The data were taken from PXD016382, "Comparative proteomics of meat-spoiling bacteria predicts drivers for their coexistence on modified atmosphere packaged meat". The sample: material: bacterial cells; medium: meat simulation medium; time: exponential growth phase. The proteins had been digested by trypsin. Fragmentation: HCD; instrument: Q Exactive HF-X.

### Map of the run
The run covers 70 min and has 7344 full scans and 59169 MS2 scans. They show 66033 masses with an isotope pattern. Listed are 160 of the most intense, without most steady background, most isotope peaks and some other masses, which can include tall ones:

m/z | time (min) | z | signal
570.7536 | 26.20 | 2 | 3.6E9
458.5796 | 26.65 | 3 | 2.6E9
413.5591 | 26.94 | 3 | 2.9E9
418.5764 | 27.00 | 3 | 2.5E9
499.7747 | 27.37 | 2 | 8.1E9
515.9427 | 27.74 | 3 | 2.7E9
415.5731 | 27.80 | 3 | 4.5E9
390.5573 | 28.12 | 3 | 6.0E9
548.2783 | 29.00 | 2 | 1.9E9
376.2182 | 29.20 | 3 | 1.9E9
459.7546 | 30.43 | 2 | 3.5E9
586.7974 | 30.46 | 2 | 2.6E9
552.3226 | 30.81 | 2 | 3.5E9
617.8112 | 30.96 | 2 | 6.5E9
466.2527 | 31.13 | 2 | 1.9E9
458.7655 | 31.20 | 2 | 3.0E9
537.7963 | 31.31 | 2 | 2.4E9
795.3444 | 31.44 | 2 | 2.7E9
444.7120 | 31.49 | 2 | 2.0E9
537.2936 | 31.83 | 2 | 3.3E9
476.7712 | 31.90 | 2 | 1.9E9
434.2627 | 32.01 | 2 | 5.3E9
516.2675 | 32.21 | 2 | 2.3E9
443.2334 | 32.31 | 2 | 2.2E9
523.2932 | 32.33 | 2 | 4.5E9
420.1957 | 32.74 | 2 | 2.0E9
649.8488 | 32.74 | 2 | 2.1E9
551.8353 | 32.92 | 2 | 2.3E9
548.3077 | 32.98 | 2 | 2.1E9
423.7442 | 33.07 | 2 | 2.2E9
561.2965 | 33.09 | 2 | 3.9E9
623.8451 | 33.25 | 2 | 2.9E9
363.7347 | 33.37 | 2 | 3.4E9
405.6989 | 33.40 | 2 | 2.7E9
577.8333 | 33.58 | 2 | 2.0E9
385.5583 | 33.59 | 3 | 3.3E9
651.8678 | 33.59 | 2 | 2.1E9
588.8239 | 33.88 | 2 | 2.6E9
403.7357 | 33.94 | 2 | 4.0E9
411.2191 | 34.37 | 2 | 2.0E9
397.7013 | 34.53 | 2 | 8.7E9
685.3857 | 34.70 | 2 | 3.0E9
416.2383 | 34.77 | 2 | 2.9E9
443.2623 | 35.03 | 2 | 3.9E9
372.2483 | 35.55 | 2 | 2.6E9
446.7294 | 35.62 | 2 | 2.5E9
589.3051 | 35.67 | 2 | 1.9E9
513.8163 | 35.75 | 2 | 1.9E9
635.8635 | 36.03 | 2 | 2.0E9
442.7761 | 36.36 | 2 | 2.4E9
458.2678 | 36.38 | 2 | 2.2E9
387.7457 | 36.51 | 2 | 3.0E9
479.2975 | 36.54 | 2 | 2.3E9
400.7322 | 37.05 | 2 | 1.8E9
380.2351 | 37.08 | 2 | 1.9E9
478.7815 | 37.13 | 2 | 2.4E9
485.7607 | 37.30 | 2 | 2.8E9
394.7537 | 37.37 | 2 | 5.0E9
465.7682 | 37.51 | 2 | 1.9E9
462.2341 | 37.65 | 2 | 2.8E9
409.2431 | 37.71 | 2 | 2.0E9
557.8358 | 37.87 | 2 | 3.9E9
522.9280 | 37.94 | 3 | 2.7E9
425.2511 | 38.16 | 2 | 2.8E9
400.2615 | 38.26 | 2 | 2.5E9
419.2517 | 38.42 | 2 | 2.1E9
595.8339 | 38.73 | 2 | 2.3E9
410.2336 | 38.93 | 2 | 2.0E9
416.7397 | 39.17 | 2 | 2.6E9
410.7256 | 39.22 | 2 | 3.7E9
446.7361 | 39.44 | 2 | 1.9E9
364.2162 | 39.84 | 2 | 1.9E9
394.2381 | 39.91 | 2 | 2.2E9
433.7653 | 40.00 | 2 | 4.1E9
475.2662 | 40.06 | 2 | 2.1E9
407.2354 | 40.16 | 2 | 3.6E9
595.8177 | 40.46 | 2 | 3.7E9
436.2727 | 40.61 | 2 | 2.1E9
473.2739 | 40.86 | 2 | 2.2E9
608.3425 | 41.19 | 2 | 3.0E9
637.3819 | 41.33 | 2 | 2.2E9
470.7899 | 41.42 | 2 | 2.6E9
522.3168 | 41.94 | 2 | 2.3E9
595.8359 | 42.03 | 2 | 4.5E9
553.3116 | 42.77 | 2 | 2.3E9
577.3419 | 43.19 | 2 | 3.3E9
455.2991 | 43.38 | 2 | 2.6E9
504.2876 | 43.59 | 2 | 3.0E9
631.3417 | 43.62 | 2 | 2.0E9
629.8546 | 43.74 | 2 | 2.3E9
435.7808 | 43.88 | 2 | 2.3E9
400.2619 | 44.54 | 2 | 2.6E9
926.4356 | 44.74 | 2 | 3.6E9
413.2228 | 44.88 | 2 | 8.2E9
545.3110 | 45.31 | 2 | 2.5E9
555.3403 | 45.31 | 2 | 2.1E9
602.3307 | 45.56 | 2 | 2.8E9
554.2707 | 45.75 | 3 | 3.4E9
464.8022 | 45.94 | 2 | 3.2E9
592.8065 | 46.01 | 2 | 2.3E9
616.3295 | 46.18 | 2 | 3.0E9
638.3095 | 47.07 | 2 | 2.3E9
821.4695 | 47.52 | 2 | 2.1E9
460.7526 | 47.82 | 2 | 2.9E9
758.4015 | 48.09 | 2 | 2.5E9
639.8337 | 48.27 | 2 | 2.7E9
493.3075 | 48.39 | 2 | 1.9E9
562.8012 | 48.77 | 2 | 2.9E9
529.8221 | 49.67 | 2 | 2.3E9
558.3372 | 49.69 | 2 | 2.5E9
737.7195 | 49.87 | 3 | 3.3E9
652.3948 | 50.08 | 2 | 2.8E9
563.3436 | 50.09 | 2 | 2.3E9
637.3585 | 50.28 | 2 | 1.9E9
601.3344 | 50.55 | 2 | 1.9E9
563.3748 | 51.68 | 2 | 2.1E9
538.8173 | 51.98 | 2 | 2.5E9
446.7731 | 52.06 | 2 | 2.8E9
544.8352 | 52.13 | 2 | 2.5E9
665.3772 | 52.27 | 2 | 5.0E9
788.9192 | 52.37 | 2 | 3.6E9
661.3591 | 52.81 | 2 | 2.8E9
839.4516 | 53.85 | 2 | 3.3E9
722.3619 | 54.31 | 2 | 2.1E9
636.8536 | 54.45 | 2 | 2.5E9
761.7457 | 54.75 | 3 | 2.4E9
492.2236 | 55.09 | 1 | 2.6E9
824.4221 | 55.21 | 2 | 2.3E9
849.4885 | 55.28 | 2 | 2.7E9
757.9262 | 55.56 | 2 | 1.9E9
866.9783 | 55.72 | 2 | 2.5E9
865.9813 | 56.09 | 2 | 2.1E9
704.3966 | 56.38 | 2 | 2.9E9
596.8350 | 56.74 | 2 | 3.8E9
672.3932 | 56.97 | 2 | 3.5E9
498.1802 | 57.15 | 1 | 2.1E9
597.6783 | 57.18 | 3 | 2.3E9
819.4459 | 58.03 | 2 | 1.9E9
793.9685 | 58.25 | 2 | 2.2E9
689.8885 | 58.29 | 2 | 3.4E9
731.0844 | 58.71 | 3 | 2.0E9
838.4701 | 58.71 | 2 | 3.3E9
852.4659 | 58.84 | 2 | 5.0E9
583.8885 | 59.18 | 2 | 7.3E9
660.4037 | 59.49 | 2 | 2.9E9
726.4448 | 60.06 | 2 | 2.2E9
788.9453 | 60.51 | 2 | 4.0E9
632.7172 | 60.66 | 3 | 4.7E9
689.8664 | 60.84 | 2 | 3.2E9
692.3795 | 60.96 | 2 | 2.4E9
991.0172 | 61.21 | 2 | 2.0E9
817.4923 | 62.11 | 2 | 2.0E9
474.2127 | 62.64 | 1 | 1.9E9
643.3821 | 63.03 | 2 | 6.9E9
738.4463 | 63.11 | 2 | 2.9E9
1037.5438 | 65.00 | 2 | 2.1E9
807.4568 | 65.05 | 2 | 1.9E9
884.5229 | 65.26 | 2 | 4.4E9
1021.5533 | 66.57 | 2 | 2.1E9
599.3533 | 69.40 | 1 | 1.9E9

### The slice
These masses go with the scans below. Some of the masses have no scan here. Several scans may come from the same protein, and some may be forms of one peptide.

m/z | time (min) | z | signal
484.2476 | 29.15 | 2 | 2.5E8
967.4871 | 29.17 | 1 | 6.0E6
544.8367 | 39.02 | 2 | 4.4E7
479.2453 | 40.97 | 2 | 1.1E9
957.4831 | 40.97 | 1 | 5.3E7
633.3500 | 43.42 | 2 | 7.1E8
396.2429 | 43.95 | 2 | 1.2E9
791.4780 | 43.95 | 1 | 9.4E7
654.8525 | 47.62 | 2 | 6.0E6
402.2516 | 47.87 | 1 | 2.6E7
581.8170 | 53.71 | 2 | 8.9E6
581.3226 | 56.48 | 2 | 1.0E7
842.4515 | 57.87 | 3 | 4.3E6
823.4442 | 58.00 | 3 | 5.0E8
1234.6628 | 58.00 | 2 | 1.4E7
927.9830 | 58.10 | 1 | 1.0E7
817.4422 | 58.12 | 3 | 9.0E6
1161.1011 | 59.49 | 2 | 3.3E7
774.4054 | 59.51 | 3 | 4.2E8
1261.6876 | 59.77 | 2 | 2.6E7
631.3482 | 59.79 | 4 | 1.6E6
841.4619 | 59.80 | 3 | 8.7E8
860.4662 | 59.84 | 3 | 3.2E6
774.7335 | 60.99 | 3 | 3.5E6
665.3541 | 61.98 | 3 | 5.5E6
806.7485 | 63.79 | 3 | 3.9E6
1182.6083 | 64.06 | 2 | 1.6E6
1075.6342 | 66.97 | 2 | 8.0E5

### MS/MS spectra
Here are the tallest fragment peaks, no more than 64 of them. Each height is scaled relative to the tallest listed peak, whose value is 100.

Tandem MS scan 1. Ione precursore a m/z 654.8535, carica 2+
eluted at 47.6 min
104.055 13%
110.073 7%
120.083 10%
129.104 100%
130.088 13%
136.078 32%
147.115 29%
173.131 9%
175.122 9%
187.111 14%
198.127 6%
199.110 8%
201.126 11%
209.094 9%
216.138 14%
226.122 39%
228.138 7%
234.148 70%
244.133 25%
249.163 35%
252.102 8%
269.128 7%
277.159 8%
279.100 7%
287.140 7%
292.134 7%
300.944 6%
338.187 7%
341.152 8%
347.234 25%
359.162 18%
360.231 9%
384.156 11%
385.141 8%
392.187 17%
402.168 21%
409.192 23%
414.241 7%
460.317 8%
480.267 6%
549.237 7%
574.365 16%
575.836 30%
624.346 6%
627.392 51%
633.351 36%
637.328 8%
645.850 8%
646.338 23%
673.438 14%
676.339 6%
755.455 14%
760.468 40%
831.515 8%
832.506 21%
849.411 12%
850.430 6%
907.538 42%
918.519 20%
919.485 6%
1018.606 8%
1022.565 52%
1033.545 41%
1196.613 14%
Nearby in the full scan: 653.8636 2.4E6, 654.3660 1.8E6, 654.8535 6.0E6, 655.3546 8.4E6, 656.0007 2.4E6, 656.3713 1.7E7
Assigned peaks: 147.115 (y1 +K), 234.148 (y2 +S), 347.234 (y3 +I), 460.317 (y4 +I), 574.365 (y5 +N), 673.438 (y6 +V), 760.468 (y7 +S), 907.538 (y8 +F), 1022.565 (y9 +D), 575.836 (y10++ +K), 287.140 (b2 +(carb)-DK), 402.168 (b3 +D), 549.237 (b4 +F), 129.104 (y1-H2O), 130.088 (y1-NH3), 216.138 (y2-H2O), 269.128 (b2-H2O), 384.156 (b3-H2O), 385.141 (b3-NH3), 645.850 (p-H2O++), 646.338 (p-NH3++), 173.131 (IS-CO internal), 187.111 (SV internal), 201.126 (IS internal), 228.138 (NI internal), 244.133 (KD internal), 414.241 (SVNI internal), 120.083 (imm. F)
First choice: (carb)-DKDFSVNIISK (0.90)
From: Glucose-6-phosphate isomerase (pgi, A0A1D2LA04)

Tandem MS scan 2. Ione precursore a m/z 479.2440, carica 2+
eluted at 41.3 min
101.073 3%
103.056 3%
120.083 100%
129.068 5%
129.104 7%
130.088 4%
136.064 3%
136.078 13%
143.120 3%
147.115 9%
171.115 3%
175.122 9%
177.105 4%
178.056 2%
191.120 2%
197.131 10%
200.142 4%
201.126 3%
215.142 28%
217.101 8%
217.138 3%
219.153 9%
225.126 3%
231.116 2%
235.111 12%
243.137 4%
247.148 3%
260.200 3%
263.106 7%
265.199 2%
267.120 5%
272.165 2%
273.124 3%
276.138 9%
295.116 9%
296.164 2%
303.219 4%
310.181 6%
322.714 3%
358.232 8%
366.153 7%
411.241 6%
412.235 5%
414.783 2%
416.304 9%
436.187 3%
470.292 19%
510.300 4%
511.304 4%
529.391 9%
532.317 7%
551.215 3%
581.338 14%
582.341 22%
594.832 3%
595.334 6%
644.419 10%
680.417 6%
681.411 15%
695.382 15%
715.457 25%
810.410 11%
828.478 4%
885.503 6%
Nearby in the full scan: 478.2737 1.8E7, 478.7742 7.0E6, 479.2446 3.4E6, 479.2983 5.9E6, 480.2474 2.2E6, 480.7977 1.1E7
Assigned peaks: 147.115 (y1 +K), 260.200 (y2 +L), 532.317 (y5 +SNA), 695.382 (y6 +Y), 810.410 (y7 +D), 263.106 (b2 +FD), 129.104 (y1-H2O), 130.088 (y1-NH3), 235.111 (a2), 273.124 (SNA internal), 436.187 (YSNA internal), 120.083 (imm. F), 136.078 (imm. Y)
First choice: FDYSNALK (0.99)
From: Glucose-6-phosphate isomerase (pgi, A0A1D2LA04)
Probable second peptide in the scan: EIADILKR, 2+, precursor 479.30. Ions: 175.122 (y1), 243.137 (b2), 303.219 (y2), 416.304 (y3), 529.391 (y4), 644.419 (y5), 715.457 (y6)

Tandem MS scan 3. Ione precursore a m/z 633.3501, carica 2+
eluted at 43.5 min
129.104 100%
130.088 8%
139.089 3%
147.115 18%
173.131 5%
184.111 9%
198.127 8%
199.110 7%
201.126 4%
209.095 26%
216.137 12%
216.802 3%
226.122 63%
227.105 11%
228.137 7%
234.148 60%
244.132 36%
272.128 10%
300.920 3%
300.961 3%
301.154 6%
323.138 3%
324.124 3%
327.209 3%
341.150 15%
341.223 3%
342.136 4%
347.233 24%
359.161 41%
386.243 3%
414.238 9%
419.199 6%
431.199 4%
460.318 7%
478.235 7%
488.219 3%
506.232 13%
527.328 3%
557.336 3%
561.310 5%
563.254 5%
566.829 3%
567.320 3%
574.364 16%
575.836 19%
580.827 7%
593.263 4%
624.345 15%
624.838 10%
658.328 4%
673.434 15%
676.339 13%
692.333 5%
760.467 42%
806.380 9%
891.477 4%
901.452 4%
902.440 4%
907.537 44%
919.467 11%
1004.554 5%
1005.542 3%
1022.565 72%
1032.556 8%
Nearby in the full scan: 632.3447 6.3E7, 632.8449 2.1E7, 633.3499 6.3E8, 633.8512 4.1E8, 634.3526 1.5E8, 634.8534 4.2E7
Against scan 1, this peptide measures about 43.01 Da lighter. Recurring here: that scan's y3, y4, y5, y6, y7, y8, y9 and y10++. Shifted by that mass: scan 1's b2 to 244.132, b3 to 359.161, b4 to 506.232.
Assigned peaks: 147.115 (y1 +K), 234.148 (y2 +S), 347.233 (y3 +I), 460.318 (y4 +I), 574.364 (y5 +N), 673.434 (y6 +V), 760.467 (y7 +S), 907.537 (y8 +F), 1022.565 (y9 +D), 575.836 (y10++ +K), 244.132 (b2 +DK), 359.161 (b3 +D), 506.232 (b4 +F), 593.263 (b5 +S), 692.333 (b6 +V), 806.380 (b7 +N), 919.467 (b8 +I), 1032.556 (b9 +I), 129.104 (y1-H2O), 130.088 (y1-NH3), 557.336 (y5-NH3), 1004.554 (y9-H2O), 1005.542 (y9-NH3), 566.829 (y10-H2O++), 567.320 (y10-NH3++), 226.122 (b2-H2O), 227.105 (b2-NH3), 341.150 (b3-H2O), 342.136 (b3-NH3), 488.219 (b4-H2O), 901.452 (b8-H2O), 902.440 (b8-NH3), 216.137 (a2), 478.235 (a4), 624.345 (p-H2O++), 624.838 (p-NH3++), 173.131 (IS-CO internal), 201.126 (IS internal), 228.137 (NI internal), 301.154 (SVN internal), 327.209 (VNI internal), 341.223 (NII internal), 414.238 (SVNI internal)
First choice: DKDFSVNIISK (0.99)
From: Glucose-6-phosphate isomerase (pgi, A0A1D2LA04)

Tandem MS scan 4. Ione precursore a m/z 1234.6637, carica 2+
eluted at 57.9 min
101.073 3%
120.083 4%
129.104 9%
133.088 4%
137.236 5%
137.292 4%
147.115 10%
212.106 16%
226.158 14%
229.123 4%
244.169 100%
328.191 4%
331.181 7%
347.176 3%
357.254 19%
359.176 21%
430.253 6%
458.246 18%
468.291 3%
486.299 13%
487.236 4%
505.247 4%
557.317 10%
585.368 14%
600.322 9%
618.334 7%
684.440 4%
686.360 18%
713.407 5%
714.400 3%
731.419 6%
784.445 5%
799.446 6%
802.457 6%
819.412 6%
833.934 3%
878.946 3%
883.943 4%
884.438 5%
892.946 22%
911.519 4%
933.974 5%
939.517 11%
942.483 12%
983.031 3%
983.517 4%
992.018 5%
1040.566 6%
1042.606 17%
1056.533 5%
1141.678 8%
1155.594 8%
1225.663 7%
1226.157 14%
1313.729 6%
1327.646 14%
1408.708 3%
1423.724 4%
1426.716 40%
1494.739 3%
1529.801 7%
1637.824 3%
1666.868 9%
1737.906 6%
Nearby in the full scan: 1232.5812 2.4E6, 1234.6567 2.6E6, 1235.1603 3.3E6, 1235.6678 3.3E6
Assigned peaks: 147.115 (y1 +K), 244.169 (y2 +P), 357.254 (y3 +I), 486.299 (y4 +E), 585.368 (y5 +V), 684.440 (y6 +V), 1042.606 (y9 +PNF), 1141.678 (y10 +V), 1313.729 (y12 +GD), 1529.801 (y14 +TD), 1666.868 (y15 +H), 833.934 (y15++), 1737.906 (y16 +A), 347.176 (b3 +AFQ), 505.247 (b5 +GT), 618.334 (b6 +L), 731.419 (b7 +L), 802.457 (b8 +A), 939.517 (b9 +H), 1040.566 (b10 +T), 1155.594 (b11 +D), 1327.646 (b13 +GD), 1426.716 (b14 +V), 1637.824 (b16 +PN), 819.412 (b16++), 892.946 (b17++ +F), 942.483 (b18++ +V), 992.018 (b19++ +V), 1056.533 (b20++ +E), 129.104 (y1-H2O), 226.158 (y2-H2O), 468.291 (y4-H2O), 487.236 (b5-H2O), 600.322 (b6-H2O), 713.407 (b7-H2O), 784.445 (b8-H2O), 1408.708 (b14-H2O), 883.943 (b17-H2O++), 884.438 (b17-NH3++), 933.974 (b18-NH3++), 911.519 (a9), 1225.663 (p-H2O++), 1226.157 (p-NH3++), 212.106 (PN internal), 229.123 (VE internal), 328.191 (VVE internal), 359.176 (PNF internal), 458.246 (VPNF internal), 557.317 (PNFVV internal), 686.360 (PNFVVE internal), 101.073 (imm. Q), 120.083 (imm. F)
First choice: AFQGTLLAHTDGDVPNFVVEIPK (0.99)
From: Glucose-6-phosphate isomerase (pgi, A0A1D2LA04)

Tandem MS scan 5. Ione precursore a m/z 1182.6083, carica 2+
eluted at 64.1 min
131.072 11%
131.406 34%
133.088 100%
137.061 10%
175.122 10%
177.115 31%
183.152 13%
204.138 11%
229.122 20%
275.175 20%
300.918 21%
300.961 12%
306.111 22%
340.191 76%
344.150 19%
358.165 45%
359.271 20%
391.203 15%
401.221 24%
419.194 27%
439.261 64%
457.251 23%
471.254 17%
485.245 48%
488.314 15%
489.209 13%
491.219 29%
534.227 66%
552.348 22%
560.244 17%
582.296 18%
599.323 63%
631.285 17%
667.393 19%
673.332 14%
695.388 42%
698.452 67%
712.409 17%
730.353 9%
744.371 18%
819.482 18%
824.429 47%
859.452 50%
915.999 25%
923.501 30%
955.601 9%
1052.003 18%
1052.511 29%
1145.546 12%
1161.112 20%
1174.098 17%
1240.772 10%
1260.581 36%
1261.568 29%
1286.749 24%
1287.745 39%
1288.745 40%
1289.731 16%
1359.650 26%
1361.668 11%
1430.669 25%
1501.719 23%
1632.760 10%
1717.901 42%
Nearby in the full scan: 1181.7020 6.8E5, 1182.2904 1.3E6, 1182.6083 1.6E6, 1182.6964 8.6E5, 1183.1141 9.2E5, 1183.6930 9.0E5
Assigned peaks: 204.138 (y2 +GK), 275.175 (y3 +A), 819.482 (y8), 1289.731 (y12), 1717.901 (y16), 859.452 (y16++), 915.999 (y17++ +I), 306.111 (b2 +(carb)-FD), 419.194 (b3 +I), 534.227 (b4 +D), 744.371 (b6 +IP), 1430.669 (b12), 391.203 (a3), 1174.098 (p-NH3++), 344.150 (DID internal), 439.261 (IDIP internal)
First choice: (carb)-FDIDIPSDEKNLDGLNFLAGK (0.40); something unlisted (0.60)
From: Glucose-6-phosphate isomerase (pgi, A0A1D2LA04), if the peptide is right

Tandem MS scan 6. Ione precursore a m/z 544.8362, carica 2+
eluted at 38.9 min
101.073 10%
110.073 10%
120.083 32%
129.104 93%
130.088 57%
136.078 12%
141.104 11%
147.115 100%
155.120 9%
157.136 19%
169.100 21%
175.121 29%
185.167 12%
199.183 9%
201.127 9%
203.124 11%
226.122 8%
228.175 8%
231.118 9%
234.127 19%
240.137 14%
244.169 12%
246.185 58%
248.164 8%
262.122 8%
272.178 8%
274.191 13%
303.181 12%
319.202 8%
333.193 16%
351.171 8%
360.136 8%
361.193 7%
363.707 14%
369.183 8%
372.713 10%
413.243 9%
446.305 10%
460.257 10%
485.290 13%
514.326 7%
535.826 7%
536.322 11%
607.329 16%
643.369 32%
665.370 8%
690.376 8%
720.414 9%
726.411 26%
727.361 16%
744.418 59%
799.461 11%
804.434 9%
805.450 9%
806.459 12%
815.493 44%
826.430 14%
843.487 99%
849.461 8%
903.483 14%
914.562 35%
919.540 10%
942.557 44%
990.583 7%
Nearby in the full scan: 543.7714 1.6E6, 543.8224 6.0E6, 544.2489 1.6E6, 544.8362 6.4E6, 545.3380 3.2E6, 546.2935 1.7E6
Assigned peaks: 147.115 (y1 +K), 246.185 (y2 +V), 446.305 (y4 +TV), 514.326 (b4), 643.369 (b5 +E), 744.418 (b6 +T), 372.713 (b6++), 843.487 (b7 +V), 942.557 (b8 +V), 129.104 (y1-H2O), 130.088 (y1-NH3), 228.175 (y2-H2O), 726.411 (b6-H2O), 363.707 (b6-H2O++), 413.243 (b7-H2O++), 815.493 (a7), 914.562 (a8), 535.826 (p-H2O++), 536.322 (p-NH3++), 201.127 (TV internal)
First choice: RILMETVVK (0.95)
From: Glucose-6-phosphate isomerase (pgi, A0A1D2LA04)

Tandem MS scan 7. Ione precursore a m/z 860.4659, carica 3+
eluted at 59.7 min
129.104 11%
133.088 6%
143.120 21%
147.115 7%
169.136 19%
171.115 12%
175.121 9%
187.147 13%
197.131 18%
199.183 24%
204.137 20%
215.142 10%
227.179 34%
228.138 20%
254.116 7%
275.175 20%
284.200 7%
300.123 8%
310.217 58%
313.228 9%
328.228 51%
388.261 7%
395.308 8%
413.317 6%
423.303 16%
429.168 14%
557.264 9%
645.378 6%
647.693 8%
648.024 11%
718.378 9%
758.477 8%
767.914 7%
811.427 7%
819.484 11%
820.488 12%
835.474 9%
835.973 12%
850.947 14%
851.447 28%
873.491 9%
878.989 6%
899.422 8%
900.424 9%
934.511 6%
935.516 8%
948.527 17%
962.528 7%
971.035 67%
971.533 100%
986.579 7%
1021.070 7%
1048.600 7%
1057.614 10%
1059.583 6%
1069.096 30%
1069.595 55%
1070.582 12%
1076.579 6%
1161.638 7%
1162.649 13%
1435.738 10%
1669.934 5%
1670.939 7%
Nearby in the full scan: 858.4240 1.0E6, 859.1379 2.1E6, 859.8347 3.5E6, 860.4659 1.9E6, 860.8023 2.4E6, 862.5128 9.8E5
Assigned peaks: 147.115 (y1 +K), 948.527 (y8), 1076.579 (y9 +Q), 1435.738 (y12 +PFD), 718.378 (y12++), 171.115 (b2 +AV), 228.138 (b3 +G), 129.104 (y1-H2O), 143.120 (a2)
First choice: AVGLSGYLLGVNPFDQPGVEAYK(cam)K (0.25); AVGLSGYLLGVNPFDQPGVE(cam)AYKK (0.10); something unlisted (0.65)
These differ only in where the modification sits.
From: Glucose-6-phosphate isomerase (pgi, A0A1D2LA04), if the peptide is right

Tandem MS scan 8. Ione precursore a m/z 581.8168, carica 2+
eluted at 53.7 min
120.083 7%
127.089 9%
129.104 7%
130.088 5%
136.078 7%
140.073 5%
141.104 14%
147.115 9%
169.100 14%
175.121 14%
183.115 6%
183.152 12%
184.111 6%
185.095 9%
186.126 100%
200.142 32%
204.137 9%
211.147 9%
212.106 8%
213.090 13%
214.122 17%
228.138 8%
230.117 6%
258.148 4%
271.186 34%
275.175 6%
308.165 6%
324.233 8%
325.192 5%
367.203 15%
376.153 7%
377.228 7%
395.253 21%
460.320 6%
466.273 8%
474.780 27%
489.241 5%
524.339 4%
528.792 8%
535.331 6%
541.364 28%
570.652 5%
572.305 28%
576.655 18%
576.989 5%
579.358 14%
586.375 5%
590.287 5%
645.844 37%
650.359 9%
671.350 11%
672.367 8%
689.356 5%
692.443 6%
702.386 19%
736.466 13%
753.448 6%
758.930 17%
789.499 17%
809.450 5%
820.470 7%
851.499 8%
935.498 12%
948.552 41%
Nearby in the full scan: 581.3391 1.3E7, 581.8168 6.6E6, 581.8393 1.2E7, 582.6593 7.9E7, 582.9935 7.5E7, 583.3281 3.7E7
Assigned peaks: 147.115 (y1 +K), 204.137 (y2 +G), 275.175 (y3 +A), 535.331 (y5 +FL), 650.359 (y6 +N(deam)), 820.470 (y8 +GL), 935.498 (y9 +D), 228.138 (b2 +NL), 129.104 (y1-H2O), 130.088 (y1-NH3), 186.126 (y2-H2O), 258.148 (y3-NH3), 200.142 (a2), 120.083 (imm. F)
First choice: NLDGLN(deam)FLAGK (0.90)
From: Glucose-6-phosphate isomerase (pgi, A0A1D2LA04)

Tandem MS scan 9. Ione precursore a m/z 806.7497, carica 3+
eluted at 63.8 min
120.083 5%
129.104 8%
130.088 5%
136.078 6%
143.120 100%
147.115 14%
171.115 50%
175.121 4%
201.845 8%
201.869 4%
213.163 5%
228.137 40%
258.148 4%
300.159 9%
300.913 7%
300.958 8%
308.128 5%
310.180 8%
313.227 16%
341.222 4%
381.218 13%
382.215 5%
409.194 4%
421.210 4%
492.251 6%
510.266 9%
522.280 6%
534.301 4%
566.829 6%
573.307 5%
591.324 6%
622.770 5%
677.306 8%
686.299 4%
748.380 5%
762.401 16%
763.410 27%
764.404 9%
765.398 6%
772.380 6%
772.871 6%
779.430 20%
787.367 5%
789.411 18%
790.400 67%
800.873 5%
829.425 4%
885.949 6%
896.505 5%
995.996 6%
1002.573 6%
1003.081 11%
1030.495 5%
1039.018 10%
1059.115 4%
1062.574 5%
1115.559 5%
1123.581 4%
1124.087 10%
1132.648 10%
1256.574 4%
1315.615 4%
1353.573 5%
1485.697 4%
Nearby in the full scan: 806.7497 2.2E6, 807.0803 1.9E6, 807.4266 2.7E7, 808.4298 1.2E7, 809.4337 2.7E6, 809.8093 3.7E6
Assigned peaks: 147.115 (y1 +K), 310.180 (y2 +Y), 381.218 (y3 +A), 510.266 (y4 +E), 763.410 (y7 +PGV), 772.871 (y14++), 885.949 (y16++ +LL), 995.996 (y18++ +GY), 171.115 (b2 +AV), 228.137 (b3 +G), 341.222 (b4 +L), 129.104 (y1-H2O), 130.088 (y1-NH3), 492.251 (y4-H2O), 591.324 (y5-H2O), 1256.574 (y11-H2O), 686.299 (y12-NH3++), 1030.495 (y19-H2O++), 1115.559 (y21-H2O++), 143.120 (a2), 313.227 (a4), 258.148 (GLS internal), 300.159 (VEA internal), 308.128 (SGY internal), 382.215 (QPGV internal), 120.083 (imm. F), 136.078 (imm. Y)
First choice: AVGLSGYLLGVNPFDQPGVEAYK and an aluminium ion in place of three protons (+23.958 Da), position not fixed by the fragments (0.40); something unlisted (0.60)
From: Glucose-6-phosphate isomerase (pgi, A0A1D2LA04), if the peptide is right

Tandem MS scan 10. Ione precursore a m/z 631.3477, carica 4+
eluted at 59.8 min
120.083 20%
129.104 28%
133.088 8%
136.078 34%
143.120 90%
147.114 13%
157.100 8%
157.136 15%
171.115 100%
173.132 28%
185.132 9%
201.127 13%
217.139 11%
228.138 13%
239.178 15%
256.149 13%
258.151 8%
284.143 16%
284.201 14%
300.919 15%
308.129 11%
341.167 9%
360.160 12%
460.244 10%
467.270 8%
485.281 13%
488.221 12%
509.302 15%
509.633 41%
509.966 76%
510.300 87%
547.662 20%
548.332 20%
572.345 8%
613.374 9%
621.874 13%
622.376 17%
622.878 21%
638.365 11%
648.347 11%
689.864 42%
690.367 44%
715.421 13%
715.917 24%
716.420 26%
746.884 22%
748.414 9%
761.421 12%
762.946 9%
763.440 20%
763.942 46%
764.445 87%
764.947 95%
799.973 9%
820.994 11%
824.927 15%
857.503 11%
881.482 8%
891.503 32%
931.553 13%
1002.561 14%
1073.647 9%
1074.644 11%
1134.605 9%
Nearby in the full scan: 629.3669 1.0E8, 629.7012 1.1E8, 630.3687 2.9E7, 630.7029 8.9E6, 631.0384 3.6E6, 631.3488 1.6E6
Assigned peaks: 147.114 (y1 +K), 638.365 (y5), 891.503 (y8 +PGV), 1134.605 (y10 +DQ), 689.864 (y12++ +PF), 460.244 (y12+++), 746.884 (y13++ +N), 824.927 (y15++ +GV), 881.482 (y16++ +L), 171.115 (b2 +AV), 228.138 (b3 +G), 485.281 (b6 +LSG), 648.347 (b7 +Y), 761.421 (b8 +L), 931.553 (b10 +LG), 129.104 (y1-H2O), 467.270 (b6-H2O), 143.120 (a2), 258.151 (GLS internal), 284.201 (LLG internal), 308.129 (SGY internal), 360.160 (PFD internal), 488.221 (PFDQ internal), 120.083 (imm. F), 136.078 (imm. Y), 690.367 (y12++ iso1)
First choice: AVGLSGYLLGVNPFDQPGVEAYKK (0.90)
From: Glucose-6-phosphate isomerase (pgi, A0A1D2LA04)

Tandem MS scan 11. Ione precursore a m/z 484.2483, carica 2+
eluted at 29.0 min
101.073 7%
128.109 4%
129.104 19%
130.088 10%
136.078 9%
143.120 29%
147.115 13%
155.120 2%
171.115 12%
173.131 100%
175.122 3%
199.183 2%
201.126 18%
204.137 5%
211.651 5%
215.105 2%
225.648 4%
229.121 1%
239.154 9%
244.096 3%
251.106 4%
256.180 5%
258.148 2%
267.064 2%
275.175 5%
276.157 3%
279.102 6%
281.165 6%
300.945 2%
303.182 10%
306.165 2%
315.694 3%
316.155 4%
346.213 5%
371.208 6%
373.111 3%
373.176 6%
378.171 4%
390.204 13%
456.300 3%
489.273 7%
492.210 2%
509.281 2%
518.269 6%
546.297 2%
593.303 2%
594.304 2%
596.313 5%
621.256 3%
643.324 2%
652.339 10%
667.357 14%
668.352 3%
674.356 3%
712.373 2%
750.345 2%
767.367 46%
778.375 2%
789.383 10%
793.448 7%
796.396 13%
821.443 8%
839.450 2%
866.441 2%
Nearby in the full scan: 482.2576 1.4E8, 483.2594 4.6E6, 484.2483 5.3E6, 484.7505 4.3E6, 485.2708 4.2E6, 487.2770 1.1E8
Assigned peaks: 147.115 (y1 +K), 276.157 (y2 +E), 390.204 (y3 +N), 489.273 (y4 +V), 652.339 (y5 +Y), 767.367 (y6 +D), 866.441 (y7 +V), 201.126 (b2 +TV), 316.155 (b3 +D), 129.104 (y1-H2O), 130.088 (y1-NH3), 258.148 (y2-H2O), 373.176 (y3-NH3), 750.345 (y6-NH3), 173.131 (a2), 215.105 (VD internal), 244.096 (NE internal), 251.106 (DY-CO internal), 279.102 (DY internal), 378.171 (VDY internal), 136.078 (imm. Y)
First choice: TVDYVNEK (0.99)
From: Glucose-6-phosphate isomerase (pgi, A0A1D2LA04)

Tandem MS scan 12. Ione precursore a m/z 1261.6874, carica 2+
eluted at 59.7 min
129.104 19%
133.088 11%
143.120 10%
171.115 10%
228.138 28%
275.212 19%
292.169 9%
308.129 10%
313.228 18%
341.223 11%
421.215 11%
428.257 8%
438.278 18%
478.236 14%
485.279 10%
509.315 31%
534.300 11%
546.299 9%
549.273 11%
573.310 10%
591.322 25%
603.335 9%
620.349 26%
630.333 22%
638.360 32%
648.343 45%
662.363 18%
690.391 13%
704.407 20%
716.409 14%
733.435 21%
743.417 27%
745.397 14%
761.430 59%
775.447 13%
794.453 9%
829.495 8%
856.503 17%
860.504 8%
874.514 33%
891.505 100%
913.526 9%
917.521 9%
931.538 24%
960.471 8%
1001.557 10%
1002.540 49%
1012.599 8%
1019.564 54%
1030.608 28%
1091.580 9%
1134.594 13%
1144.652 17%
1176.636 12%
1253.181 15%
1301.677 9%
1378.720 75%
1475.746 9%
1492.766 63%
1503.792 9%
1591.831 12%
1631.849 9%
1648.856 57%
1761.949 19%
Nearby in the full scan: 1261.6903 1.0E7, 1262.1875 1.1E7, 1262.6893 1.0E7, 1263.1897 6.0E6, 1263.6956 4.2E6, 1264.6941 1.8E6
The same neutral mass as scan 10, at another charge and at about the same time. Shared peaks include scan 10's b3, b6, b7, b8, b10, y5, y8 and y10.
Assigned peaks: 275.212 (y2 +KK), 438.278 (y3 +Y), 509.315 (y4 +A), 638.360 (y5 +E), 794.453 (y7 +GV), 891.505 (y8 +P), 1019.564 (y9 +Q), 1134.594 (y10 +D), 1378.720 (y12 +PF), 1492.766 (y13 +N), 1591.831 (y14 +V), 1648.856 (y15 +G), 1761.949 (y16 +L), 1091.580 (y20++), 1176.636 (y22++ +GL), 171.115 (b2 +AV), 228.138 (b3 +G), 341.223 (b4 +L), 428.257 (b5 +S), 485.279 (b6 +G), 648.343 (b7 +Y), 761.430 (b8 +L), 874.514 (b9 +L), 931.538 (b10 +G), 1030.608 (b11 +V), 1144.652 (b12 +N), 1503.792 (b15 +PFD), 129.104 (y1-H2O), 620.349 (y5-H2O), 1001.557 (y9-H2O), 1002.540 (y9-NH3), 1475.746 (y13-NH3), 630.333 (b7-H2O), 743.417 (b8-H2O), 856.503 (b9-H2O), 913.526 (b10-H2O), 1012.599 (b11-H2O), 143.120 (a2), 313.228 (a4), 733.435 (a8), 1253.181 (p-NH3++), 292.169 (YK internal), 308.129 (SGY internal), 421.215 (LSGY internal)
First choice: AVGLSGYLLGVNPFDQPGVEAYKK (0.99)
From: Glucose-6-phosphate isomerase (pgi, A0A1D2LA04)

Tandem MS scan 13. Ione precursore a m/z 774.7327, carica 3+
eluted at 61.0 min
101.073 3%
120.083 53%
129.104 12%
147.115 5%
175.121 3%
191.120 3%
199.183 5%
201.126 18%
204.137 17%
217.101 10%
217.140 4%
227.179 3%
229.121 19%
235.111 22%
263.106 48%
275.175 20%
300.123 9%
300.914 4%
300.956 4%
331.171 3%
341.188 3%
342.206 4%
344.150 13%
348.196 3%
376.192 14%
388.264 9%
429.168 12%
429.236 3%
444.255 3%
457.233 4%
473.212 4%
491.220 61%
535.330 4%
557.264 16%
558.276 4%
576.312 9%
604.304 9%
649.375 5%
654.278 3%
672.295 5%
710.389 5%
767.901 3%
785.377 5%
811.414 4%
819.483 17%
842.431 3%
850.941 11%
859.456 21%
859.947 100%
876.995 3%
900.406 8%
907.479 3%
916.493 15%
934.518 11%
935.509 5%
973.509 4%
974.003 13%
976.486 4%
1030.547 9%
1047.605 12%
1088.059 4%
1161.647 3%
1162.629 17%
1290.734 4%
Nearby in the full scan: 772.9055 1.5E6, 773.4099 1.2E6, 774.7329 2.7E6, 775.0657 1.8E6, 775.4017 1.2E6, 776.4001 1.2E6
Relative to scan 8, this peptide measures about 1159.56 Da heavier. Recurring here: scan 8's y1, y2, y3 and y5.
Assigned peaks: 147.115 (y1 +K), 204.137 (y2 +G), 275.175 (y3 +A), 388.264 (y4 +L), 535.330 (y5 +F), 649.375 (y6 +N), 819.483 (y8 +GL), 934.518 (y9 +D), 1047.605 (y10 +L), 1162.629 (y11 +N(deam)), 1290.734 (y12 +K), 710.389 (y13++ +E), 767.901 (y14++ +D), 811.414 (y15++ +S), 859.947 (y16++ +P), 916.493 (y17++ +I), 974.003 (y18++ +D), 1030.547 (y19++ +I), 1088.059 (y20++ +D), 263.106 (b2 +FD), 376.192 (b3 +I), 491.220 (b4 +D), 604.304 (b5 +I), 129.104 (y1-H2O), 850.941 (y16-H2O++), 907.479 (y17-H2O++), 473.212 (b4-H2O), 235.111 (a2), 348.196 (a3), 576.312 (a5), 201.126 (DI-CO internal), 229.121 (DI internal), 300.123 (PSD internal), 342.206 (IDI internal), 344.150 (DID internal), 429.168 (PSDE internal), 457.233 (DIDI internal), 557.264 (PSDEK internal), 672.295 (PSDEKN(deam) internal), 120.083 (imm. F)
First choice: FDIDIPSDEKN(deam)LDGLNFLAGK (0.99)
From: Glucose-6-phosphate isomerase (pgi, A0A1D2LA04)

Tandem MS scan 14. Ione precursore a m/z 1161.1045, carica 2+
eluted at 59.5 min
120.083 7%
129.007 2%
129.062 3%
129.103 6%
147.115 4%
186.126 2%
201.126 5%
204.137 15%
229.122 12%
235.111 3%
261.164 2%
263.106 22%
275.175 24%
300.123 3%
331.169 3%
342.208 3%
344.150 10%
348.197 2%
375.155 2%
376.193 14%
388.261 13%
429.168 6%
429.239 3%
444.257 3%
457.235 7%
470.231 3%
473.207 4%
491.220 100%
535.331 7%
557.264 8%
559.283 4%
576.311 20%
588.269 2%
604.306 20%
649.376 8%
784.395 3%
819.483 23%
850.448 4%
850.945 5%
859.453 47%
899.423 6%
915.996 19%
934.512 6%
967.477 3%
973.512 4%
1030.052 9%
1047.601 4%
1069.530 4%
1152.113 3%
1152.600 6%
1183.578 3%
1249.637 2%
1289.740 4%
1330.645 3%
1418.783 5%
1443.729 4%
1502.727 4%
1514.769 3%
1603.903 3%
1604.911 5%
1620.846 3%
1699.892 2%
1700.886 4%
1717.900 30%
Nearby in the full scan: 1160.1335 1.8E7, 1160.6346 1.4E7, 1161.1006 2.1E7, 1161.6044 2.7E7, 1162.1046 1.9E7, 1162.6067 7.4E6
Against scan 13, this peptide measures about 0.98 Da lighter. Shared peaks include scan 13's y2, y3, y4, y5, y6, y8, y9 and y10. Moved by the same mass, divided by the ion's charge: that scan's y12 to 1289.740, y16++ to 859.453, y17++ to 915.996, y18++ to 973.512, y19++ to 1030.052.
Assigned peaks: 147.115 (y1 +K), 204.137 (y2 +G), 275.175 (y3 +A), 388.261 (y4 +L), 535.331 (y5 +F), 649.376 (y6 +N), 819.483 (y8 +GL), 934.512 (y9 +D), 1047.601 (y10 +L), 1289.740 (y12 +KN), 1418.783 (y13 +E), 1620.846 (y15 +SD), 1717.900 (y16 +P), 859.453 (y16++), 915.996 (y17++ +I), 973.512 (y18++ +D), 1030.052 (y19++ +I), 263.106 (b2 +FD), 376.193 (b3 +I), 491.220 (b4 +D), 604.306 (b5 +I), 1502.727 (b13), 967.477 (b17++), 129.103 (y1-H2O), 186.126 (y2-H2O), 1699.892 (y16-H2O), 1700.886 (y16-NH3), 850.448 (y16-H2O++), 850.945 (y16-NH3++), 473.207 (b4-H2O), 235.111 (a2), 348.197 (a3), 576.311 (a5), 1152.600 (p-NH3++), 201.126 (DI-CO internal), 229.122 (DI internal), 261.164 (FL internal), 300.123 (PSD internal), 342.208 (IDI internal), 344.150 (DID internal), 429.168 (PSDE internal), 457.235 (DIDI internal), 557.264 (PSDEK internal), 120.083 (imm. F)
First choice: FDIDIPSDEKNLDGLNFLAGK (0.99)
From: Glucose-6-phosphate isomerase (pgi, A0A1D2LA04)

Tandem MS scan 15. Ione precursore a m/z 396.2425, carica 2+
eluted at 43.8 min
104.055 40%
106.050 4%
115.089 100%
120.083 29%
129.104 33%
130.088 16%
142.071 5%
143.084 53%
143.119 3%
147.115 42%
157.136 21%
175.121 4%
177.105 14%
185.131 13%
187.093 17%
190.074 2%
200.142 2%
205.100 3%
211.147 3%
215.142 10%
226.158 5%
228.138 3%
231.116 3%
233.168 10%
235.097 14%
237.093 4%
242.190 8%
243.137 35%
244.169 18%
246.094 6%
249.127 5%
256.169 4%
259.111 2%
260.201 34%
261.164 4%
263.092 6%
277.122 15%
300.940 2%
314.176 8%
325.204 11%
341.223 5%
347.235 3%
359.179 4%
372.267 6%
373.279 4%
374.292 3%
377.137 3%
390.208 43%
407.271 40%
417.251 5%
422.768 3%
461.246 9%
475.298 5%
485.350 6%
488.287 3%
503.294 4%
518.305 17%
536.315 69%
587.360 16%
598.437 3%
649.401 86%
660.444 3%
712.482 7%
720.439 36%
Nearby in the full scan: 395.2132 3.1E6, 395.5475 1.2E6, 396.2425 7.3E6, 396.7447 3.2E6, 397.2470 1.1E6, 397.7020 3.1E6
Assigned peaks: 147.115 (y1 +K), 260.201 (y2 +I), 407.271 (y3 +F), 536.315 (y4 +E), 649.401 (y5 +I), 325.204 (y5++), 720.439 (y6 +A), 143.084 (b2 +AA), 256.169 (b3 +I), 129.104 (y1-H2O), 130.088 (y1-NH3), 242.190 (y2-H2O), 518.305 (y4-H2O), 115.089 (a2), 157.136 (AI-CO internal), 185.131 (AI internal), 215.142 (IE-CO internal), 233.168 (FI-CO internal), 243.137 (IE internal), 249.127 (EF-CO internal), 259.111 (EF-H2O internal), 261.164 (FI internal), 277.122 (EF internal), 314.176 (AIE internal), 390.208 (IEF internal), 461.246 (AIEF internal), 503.294 (IEFI internal), 120.083 (imm. F)
First choice: AAIEFIK (0.99)
From: Glucose-6-phosphate isomerase (pgi, A0A1D2LA04)

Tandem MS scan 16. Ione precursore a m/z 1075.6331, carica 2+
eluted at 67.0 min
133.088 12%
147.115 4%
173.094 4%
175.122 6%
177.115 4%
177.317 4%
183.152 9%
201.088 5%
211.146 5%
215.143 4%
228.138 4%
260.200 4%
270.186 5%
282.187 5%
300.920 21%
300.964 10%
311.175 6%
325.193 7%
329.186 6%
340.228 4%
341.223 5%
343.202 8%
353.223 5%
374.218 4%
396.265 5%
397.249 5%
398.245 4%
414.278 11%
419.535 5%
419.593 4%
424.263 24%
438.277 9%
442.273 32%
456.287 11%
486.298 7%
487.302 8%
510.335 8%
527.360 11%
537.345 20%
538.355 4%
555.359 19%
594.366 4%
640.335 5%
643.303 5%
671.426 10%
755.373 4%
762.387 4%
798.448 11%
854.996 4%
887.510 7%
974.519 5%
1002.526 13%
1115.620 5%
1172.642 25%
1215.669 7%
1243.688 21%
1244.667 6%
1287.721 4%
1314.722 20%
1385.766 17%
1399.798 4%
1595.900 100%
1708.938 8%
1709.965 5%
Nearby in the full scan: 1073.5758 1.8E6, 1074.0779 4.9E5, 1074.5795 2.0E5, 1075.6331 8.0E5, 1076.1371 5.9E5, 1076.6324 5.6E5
Assigned peaks: 175.122 (y1 +R), 374.218 (y4 +AGA), 487.302 (y5 +L), 671.426 (y7 +AI), 887.510 (y9 +TD), 1002.526 (y10 +D), 1115.620 (y11 +I), 1172.642 (y12 +G), 1243.688 (y13 +A), 1314.722 (y14 +A), 1385.766 (y15 +A), 1595.900 (y17 +PI), 798.448 (y17++), 854.996 (y18++ +L), 173.094 (b2 +TA), 329.186 (b4 +VG), 442.273 (b5 +L), 555.359 (b6 +L), 311.175 (b4-H2O), 424.263 (b5-H2O), 537.345 (b6-H2O), 414.278 (a5), 527.360 (a6), 183.152 (LP-CO internal), 211.146 (LP internal), 228.138 (AVG internal), 270.186 (VGL internal), 282.187 (PIA internal), 341.223 (AVGL internal), 353.223 (PIAA internal)
First choice: TAVGLLPIAAAGIDTDAILAGAR (0.99)
From: Glucose-6-phosphate isomerase (pgi, A0A1D2LA04)

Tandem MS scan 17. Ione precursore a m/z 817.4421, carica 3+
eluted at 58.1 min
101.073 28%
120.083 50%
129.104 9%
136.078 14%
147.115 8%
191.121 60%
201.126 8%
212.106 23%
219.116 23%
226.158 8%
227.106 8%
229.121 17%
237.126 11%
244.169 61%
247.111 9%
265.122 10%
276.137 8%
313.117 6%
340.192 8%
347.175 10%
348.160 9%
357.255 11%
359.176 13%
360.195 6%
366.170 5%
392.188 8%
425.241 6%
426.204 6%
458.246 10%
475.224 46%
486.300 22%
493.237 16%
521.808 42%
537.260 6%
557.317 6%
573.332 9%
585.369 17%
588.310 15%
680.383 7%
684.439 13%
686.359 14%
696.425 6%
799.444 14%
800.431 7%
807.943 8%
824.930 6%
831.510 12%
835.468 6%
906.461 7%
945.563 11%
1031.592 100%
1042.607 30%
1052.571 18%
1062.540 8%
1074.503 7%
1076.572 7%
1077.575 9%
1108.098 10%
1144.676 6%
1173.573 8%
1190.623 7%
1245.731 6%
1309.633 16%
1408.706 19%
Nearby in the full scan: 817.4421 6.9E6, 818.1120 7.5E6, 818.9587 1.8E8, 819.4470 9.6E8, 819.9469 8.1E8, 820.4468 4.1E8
Assigned peaks: 147.115 (y1 +K), 244.169 (y2 +P), 357.255 (y3 +I), 486.300 (y4 +E), 585.369 (y5 +V), 684.439 (y6 +V), 831.510 (y7 +F), 945.563 (y8 +N), 1042.607 (y9 +P), 521.808 (y9++), 824.930 (y15++), 1052.571 (y20++), 219.116 (b2 +AF), 347.175 (b3 +Q), 1309.633 (b13), 1408.706 (b14 +V), 129.104 (y1-H2O), 226.158 (y2-H2O), 1108.098 (y21-NH3++), 191.121 (a2), 201.126 (VE-CO internal), 212.106 (PN internal), 229.121 (VE internal), 276.137 (FQ internal), 340.192 (EIP internal), 359.176 (PNF internal), 458.246 (VPNF internal), 557.317 (PNFVV internal), 686.359 (PNFVVE internal), 101.073 (imm. Q), 120.083 (imm. F)
First choice: AFQGTLLAHTDGD(-h2o)VPNFVVEIPK (0.30); AFQGTLLAHTD(-h2o)GDVPNFVVEIPK (0.30); AFQGTLLAHT(-h2o)DGDVPNFVVEIPK (0.25); something unlisted (0.15)
These differ only in where the modification sits.
From: Glucose-6-phosphate isomerase (pgi, A0A1D2LA04)

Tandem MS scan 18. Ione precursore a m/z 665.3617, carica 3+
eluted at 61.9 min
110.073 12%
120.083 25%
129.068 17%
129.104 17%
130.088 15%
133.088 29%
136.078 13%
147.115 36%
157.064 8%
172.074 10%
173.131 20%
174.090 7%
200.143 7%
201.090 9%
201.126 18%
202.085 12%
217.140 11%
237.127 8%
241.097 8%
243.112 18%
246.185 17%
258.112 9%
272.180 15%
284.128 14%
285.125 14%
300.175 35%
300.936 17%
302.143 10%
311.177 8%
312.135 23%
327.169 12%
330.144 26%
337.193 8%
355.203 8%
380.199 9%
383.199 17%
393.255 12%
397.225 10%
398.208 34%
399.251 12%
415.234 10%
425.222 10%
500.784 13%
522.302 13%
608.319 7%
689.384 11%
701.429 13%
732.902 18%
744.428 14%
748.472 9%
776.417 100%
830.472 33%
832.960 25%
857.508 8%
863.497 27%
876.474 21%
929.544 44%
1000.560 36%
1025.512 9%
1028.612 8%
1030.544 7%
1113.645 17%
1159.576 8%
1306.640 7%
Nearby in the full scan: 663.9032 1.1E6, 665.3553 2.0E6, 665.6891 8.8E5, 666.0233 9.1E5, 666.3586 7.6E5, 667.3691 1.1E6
Assigned peaks: 147.115 (y1 +K), 246.185 (y2 +V), 393.255 (y3 +F), 522.302 (y4 +E), 748.472 (y6 +LI), 863.497 (y7 +D), 1000.560 (y8 +H), 500.784 (y8++), 1113.645 (y9 +L), 689.384 (y11++ +TY), 732.902 (y12++ +S), 776.417 (y13++ +S), 832.960 (y14++ +I), 876.474 (y15++ +S), 129.068 (b2 +AG), 243.112 (b3 +N), 330.144 (b4 +S), 129.104 (y1-H2O), 130.088 (y1-NH3), 312.135 (b4-H2O), 425.222 (b5-H2O), 172.074 (GN internal), 173.131 (SI-CO internal), 174.090 (NS-CO internal), 201.126 (SI internal), 202.085 (NS internal), 110.073 (imm. H), 120.083 (imm. F), 136.078 (imm. Y)
First choice: AGNSISSTYLHDLIEFVK (0.90)
From: Glucose-6-phosphate isomerase (pgi, A0A1D2LA04)

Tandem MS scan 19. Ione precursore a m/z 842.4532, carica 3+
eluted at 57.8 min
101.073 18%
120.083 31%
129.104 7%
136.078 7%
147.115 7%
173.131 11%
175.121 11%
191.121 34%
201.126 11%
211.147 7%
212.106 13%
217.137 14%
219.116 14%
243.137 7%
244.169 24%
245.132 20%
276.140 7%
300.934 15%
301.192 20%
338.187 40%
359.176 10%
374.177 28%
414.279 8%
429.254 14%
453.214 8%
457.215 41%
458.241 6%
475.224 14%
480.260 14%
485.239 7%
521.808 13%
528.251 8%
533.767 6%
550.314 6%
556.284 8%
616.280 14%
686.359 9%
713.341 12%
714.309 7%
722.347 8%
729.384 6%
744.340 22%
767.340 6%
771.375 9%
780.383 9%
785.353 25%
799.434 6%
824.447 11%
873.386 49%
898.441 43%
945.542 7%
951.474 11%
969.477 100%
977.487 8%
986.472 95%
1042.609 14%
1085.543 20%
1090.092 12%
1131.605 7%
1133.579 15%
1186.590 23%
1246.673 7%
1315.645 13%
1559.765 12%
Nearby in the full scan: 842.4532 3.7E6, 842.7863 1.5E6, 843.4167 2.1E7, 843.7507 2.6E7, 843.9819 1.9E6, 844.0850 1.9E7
Assigned peaks: 147.115 (y1 +K), 244.169 (y2 +P), 1042.609 (y9), 521.808 (y9++), 1090.092 (y20++), 219.116 (b2 +AF), 129.104 (y1-H2O), 191.121 (a2), 101.073 (imm. Q), 120.083 (imm. F)
First choice: AFQGTLLAH(cam)TDGDVPNFVVEIPK (0.25); something unlisted (0.75)
From: Glucose-6-phosphate isomerase (pgi, A0A1D2LA04), if the peptide is right

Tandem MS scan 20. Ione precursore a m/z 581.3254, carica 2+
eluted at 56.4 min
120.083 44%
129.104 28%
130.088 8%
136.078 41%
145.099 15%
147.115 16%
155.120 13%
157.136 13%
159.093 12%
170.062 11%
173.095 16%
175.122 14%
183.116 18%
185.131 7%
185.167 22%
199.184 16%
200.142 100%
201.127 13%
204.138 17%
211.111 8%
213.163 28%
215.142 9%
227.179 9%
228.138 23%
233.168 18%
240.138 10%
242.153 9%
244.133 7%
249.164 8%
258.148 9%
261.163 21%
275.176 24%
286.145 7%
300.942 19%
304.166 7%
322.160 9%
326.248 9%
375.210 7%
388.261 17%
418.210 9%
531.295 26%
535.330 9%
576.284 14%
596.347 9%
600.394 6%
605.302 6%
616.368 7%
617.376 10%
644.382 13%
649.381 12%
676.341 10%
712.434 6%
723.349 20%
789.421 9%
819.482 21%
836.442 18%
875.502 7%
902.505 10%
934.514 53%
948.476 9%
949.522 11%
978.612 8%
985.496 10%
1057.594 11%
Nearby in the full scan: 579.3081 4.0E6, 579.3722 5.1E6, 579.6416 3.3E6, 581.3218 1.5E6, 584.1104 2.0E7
Relative to scan 8, the neutral mass is about 0.98 Da lighter. The peaks in common include scan 8's b2, y1, y2, y3 and y5. Moved by the same mass: that scan's y6 to 649.381, y8 to 819.482, y9 to 934.514.
Assigned peaks: 147.115 (y1 +K), 204.138 (y2 +G), 275.176 (y3 +A), 388.261 (y4 +L), 535.330 (y5 +F), 649.381 (y6 +N), 819.482 (y8 +GL), 934.514 (y9 +D), 228.138 (b2 +NL), 129.104 (y1-H2O), 130.088 (y1-NH3), 258.148 (y3-NH3), 211.111 (b2-NH3), 200.142 (a2), 242.153 (LAG internal), 286.145 (LDG internal), 375.210 (LNF internal), 120.083 (imm. F)
First choice: NLDGLNFLAGK (0.99)
From: Glucose-6-phosphate isomerase (pgi, A0A1D2LA04)

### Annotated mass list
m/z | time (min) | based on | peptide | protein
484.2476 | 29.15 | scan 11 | TVDYVNEK | pgi
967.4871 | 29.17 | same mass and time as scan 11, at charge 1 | TVDYVNEK | pgi
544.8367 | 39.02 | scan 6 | RILMETVVK | pgi
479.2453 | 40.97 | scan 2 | FDYSNALK | pgi
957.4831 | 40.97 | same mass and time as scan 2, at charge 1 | FDYSNALK | pgi
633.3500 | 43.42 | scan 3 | DKDFSVNIISK | pgi
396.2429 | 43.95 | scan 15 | AAIEFIK | pgi
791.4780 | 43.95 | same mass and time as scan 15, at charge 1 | AAIEFIK | pgi
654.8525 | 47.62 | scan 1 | (carb)-DKDFSVNIISK | pgi
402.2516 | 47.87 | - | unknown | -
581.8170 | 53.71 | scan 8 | NLDGLN(deam)FLAGK | pgi
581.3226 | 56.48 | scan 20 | NLDGLNFLAGK | pgi
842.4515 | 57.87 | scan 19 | AFQGTLLAH(cam)TDGDVPNFVVEIPK (only a guess) | pgi, if the peptide is right
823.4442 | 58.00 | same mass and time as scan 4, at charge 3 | AFQGTLLAHTDGDVPNFVVEIPK | pgi
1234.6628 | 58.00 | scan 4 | AFQGTLLAHTDGDVPNFVVEIPK | pgi
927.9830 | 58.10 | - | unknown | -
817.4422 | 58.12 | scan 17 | AFQGTLLAHTDGD(-h2o)VPNFVVEIPK (site uncertain) | pgi
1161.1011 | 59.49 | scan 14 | FDIDIPSDEKNLDGLNFLAGK | pgi
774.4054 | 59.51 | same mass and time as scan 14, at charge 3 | FDIDIPSDEKNLDGLNFLAGK | pgi
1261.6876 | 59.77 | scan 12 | AVGLSGYLLGVNPFDQPGVEAYKK | pgi
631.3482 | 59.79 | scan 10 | AVGLSGYLLGVNPFDQPGVEAYKK | pgi
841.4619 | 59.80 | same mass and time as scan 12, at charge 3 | AVGLSGYLLGVNPFDQPGVEAYKK | pgi
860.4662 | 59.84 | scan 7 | AVGLSGYLLGVNPFDQPGVEAYK(cam)K (only a guess) | pgi, if the peptide is right
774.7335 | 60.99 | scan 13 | FDIDIPSDEKN(deam)LDGLNFLAGK | pgi
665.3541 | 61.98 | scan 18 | AGNSISSTYLHDLIEFVK | pgi
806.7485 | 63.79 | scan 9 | AVGLSGYLLGVNPFDQPGVEAYK, carrying an aluminium ion in place of three protons (+23.958 Da) at an undetermined site (only a guess) | pgi, if the peptide is right
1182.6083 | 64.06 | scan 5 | (carb)-FDIDIPSDEKNLDGLNFLAGK (only a guess) | pgi, if the peptide is right
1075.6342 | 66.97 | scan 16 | TAVGLLPIAAAGIDTDAILAGAR | pgi

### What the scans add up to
- Scans 1, 2, 3, 4, 6, 8, 10, 11, 12, 13, 14, 15, 16, 17, 18 and 20: 11 peptides of Glucose-6-phosphate isomerase (pgi, A0A1D2LA04). These scans cover residues 6-13, 90-96, 116-144, 212-234, 322-330, 336-387 and 403-426 of its 450 residues. Scans 5, 7, 9 and 19 may belong here too.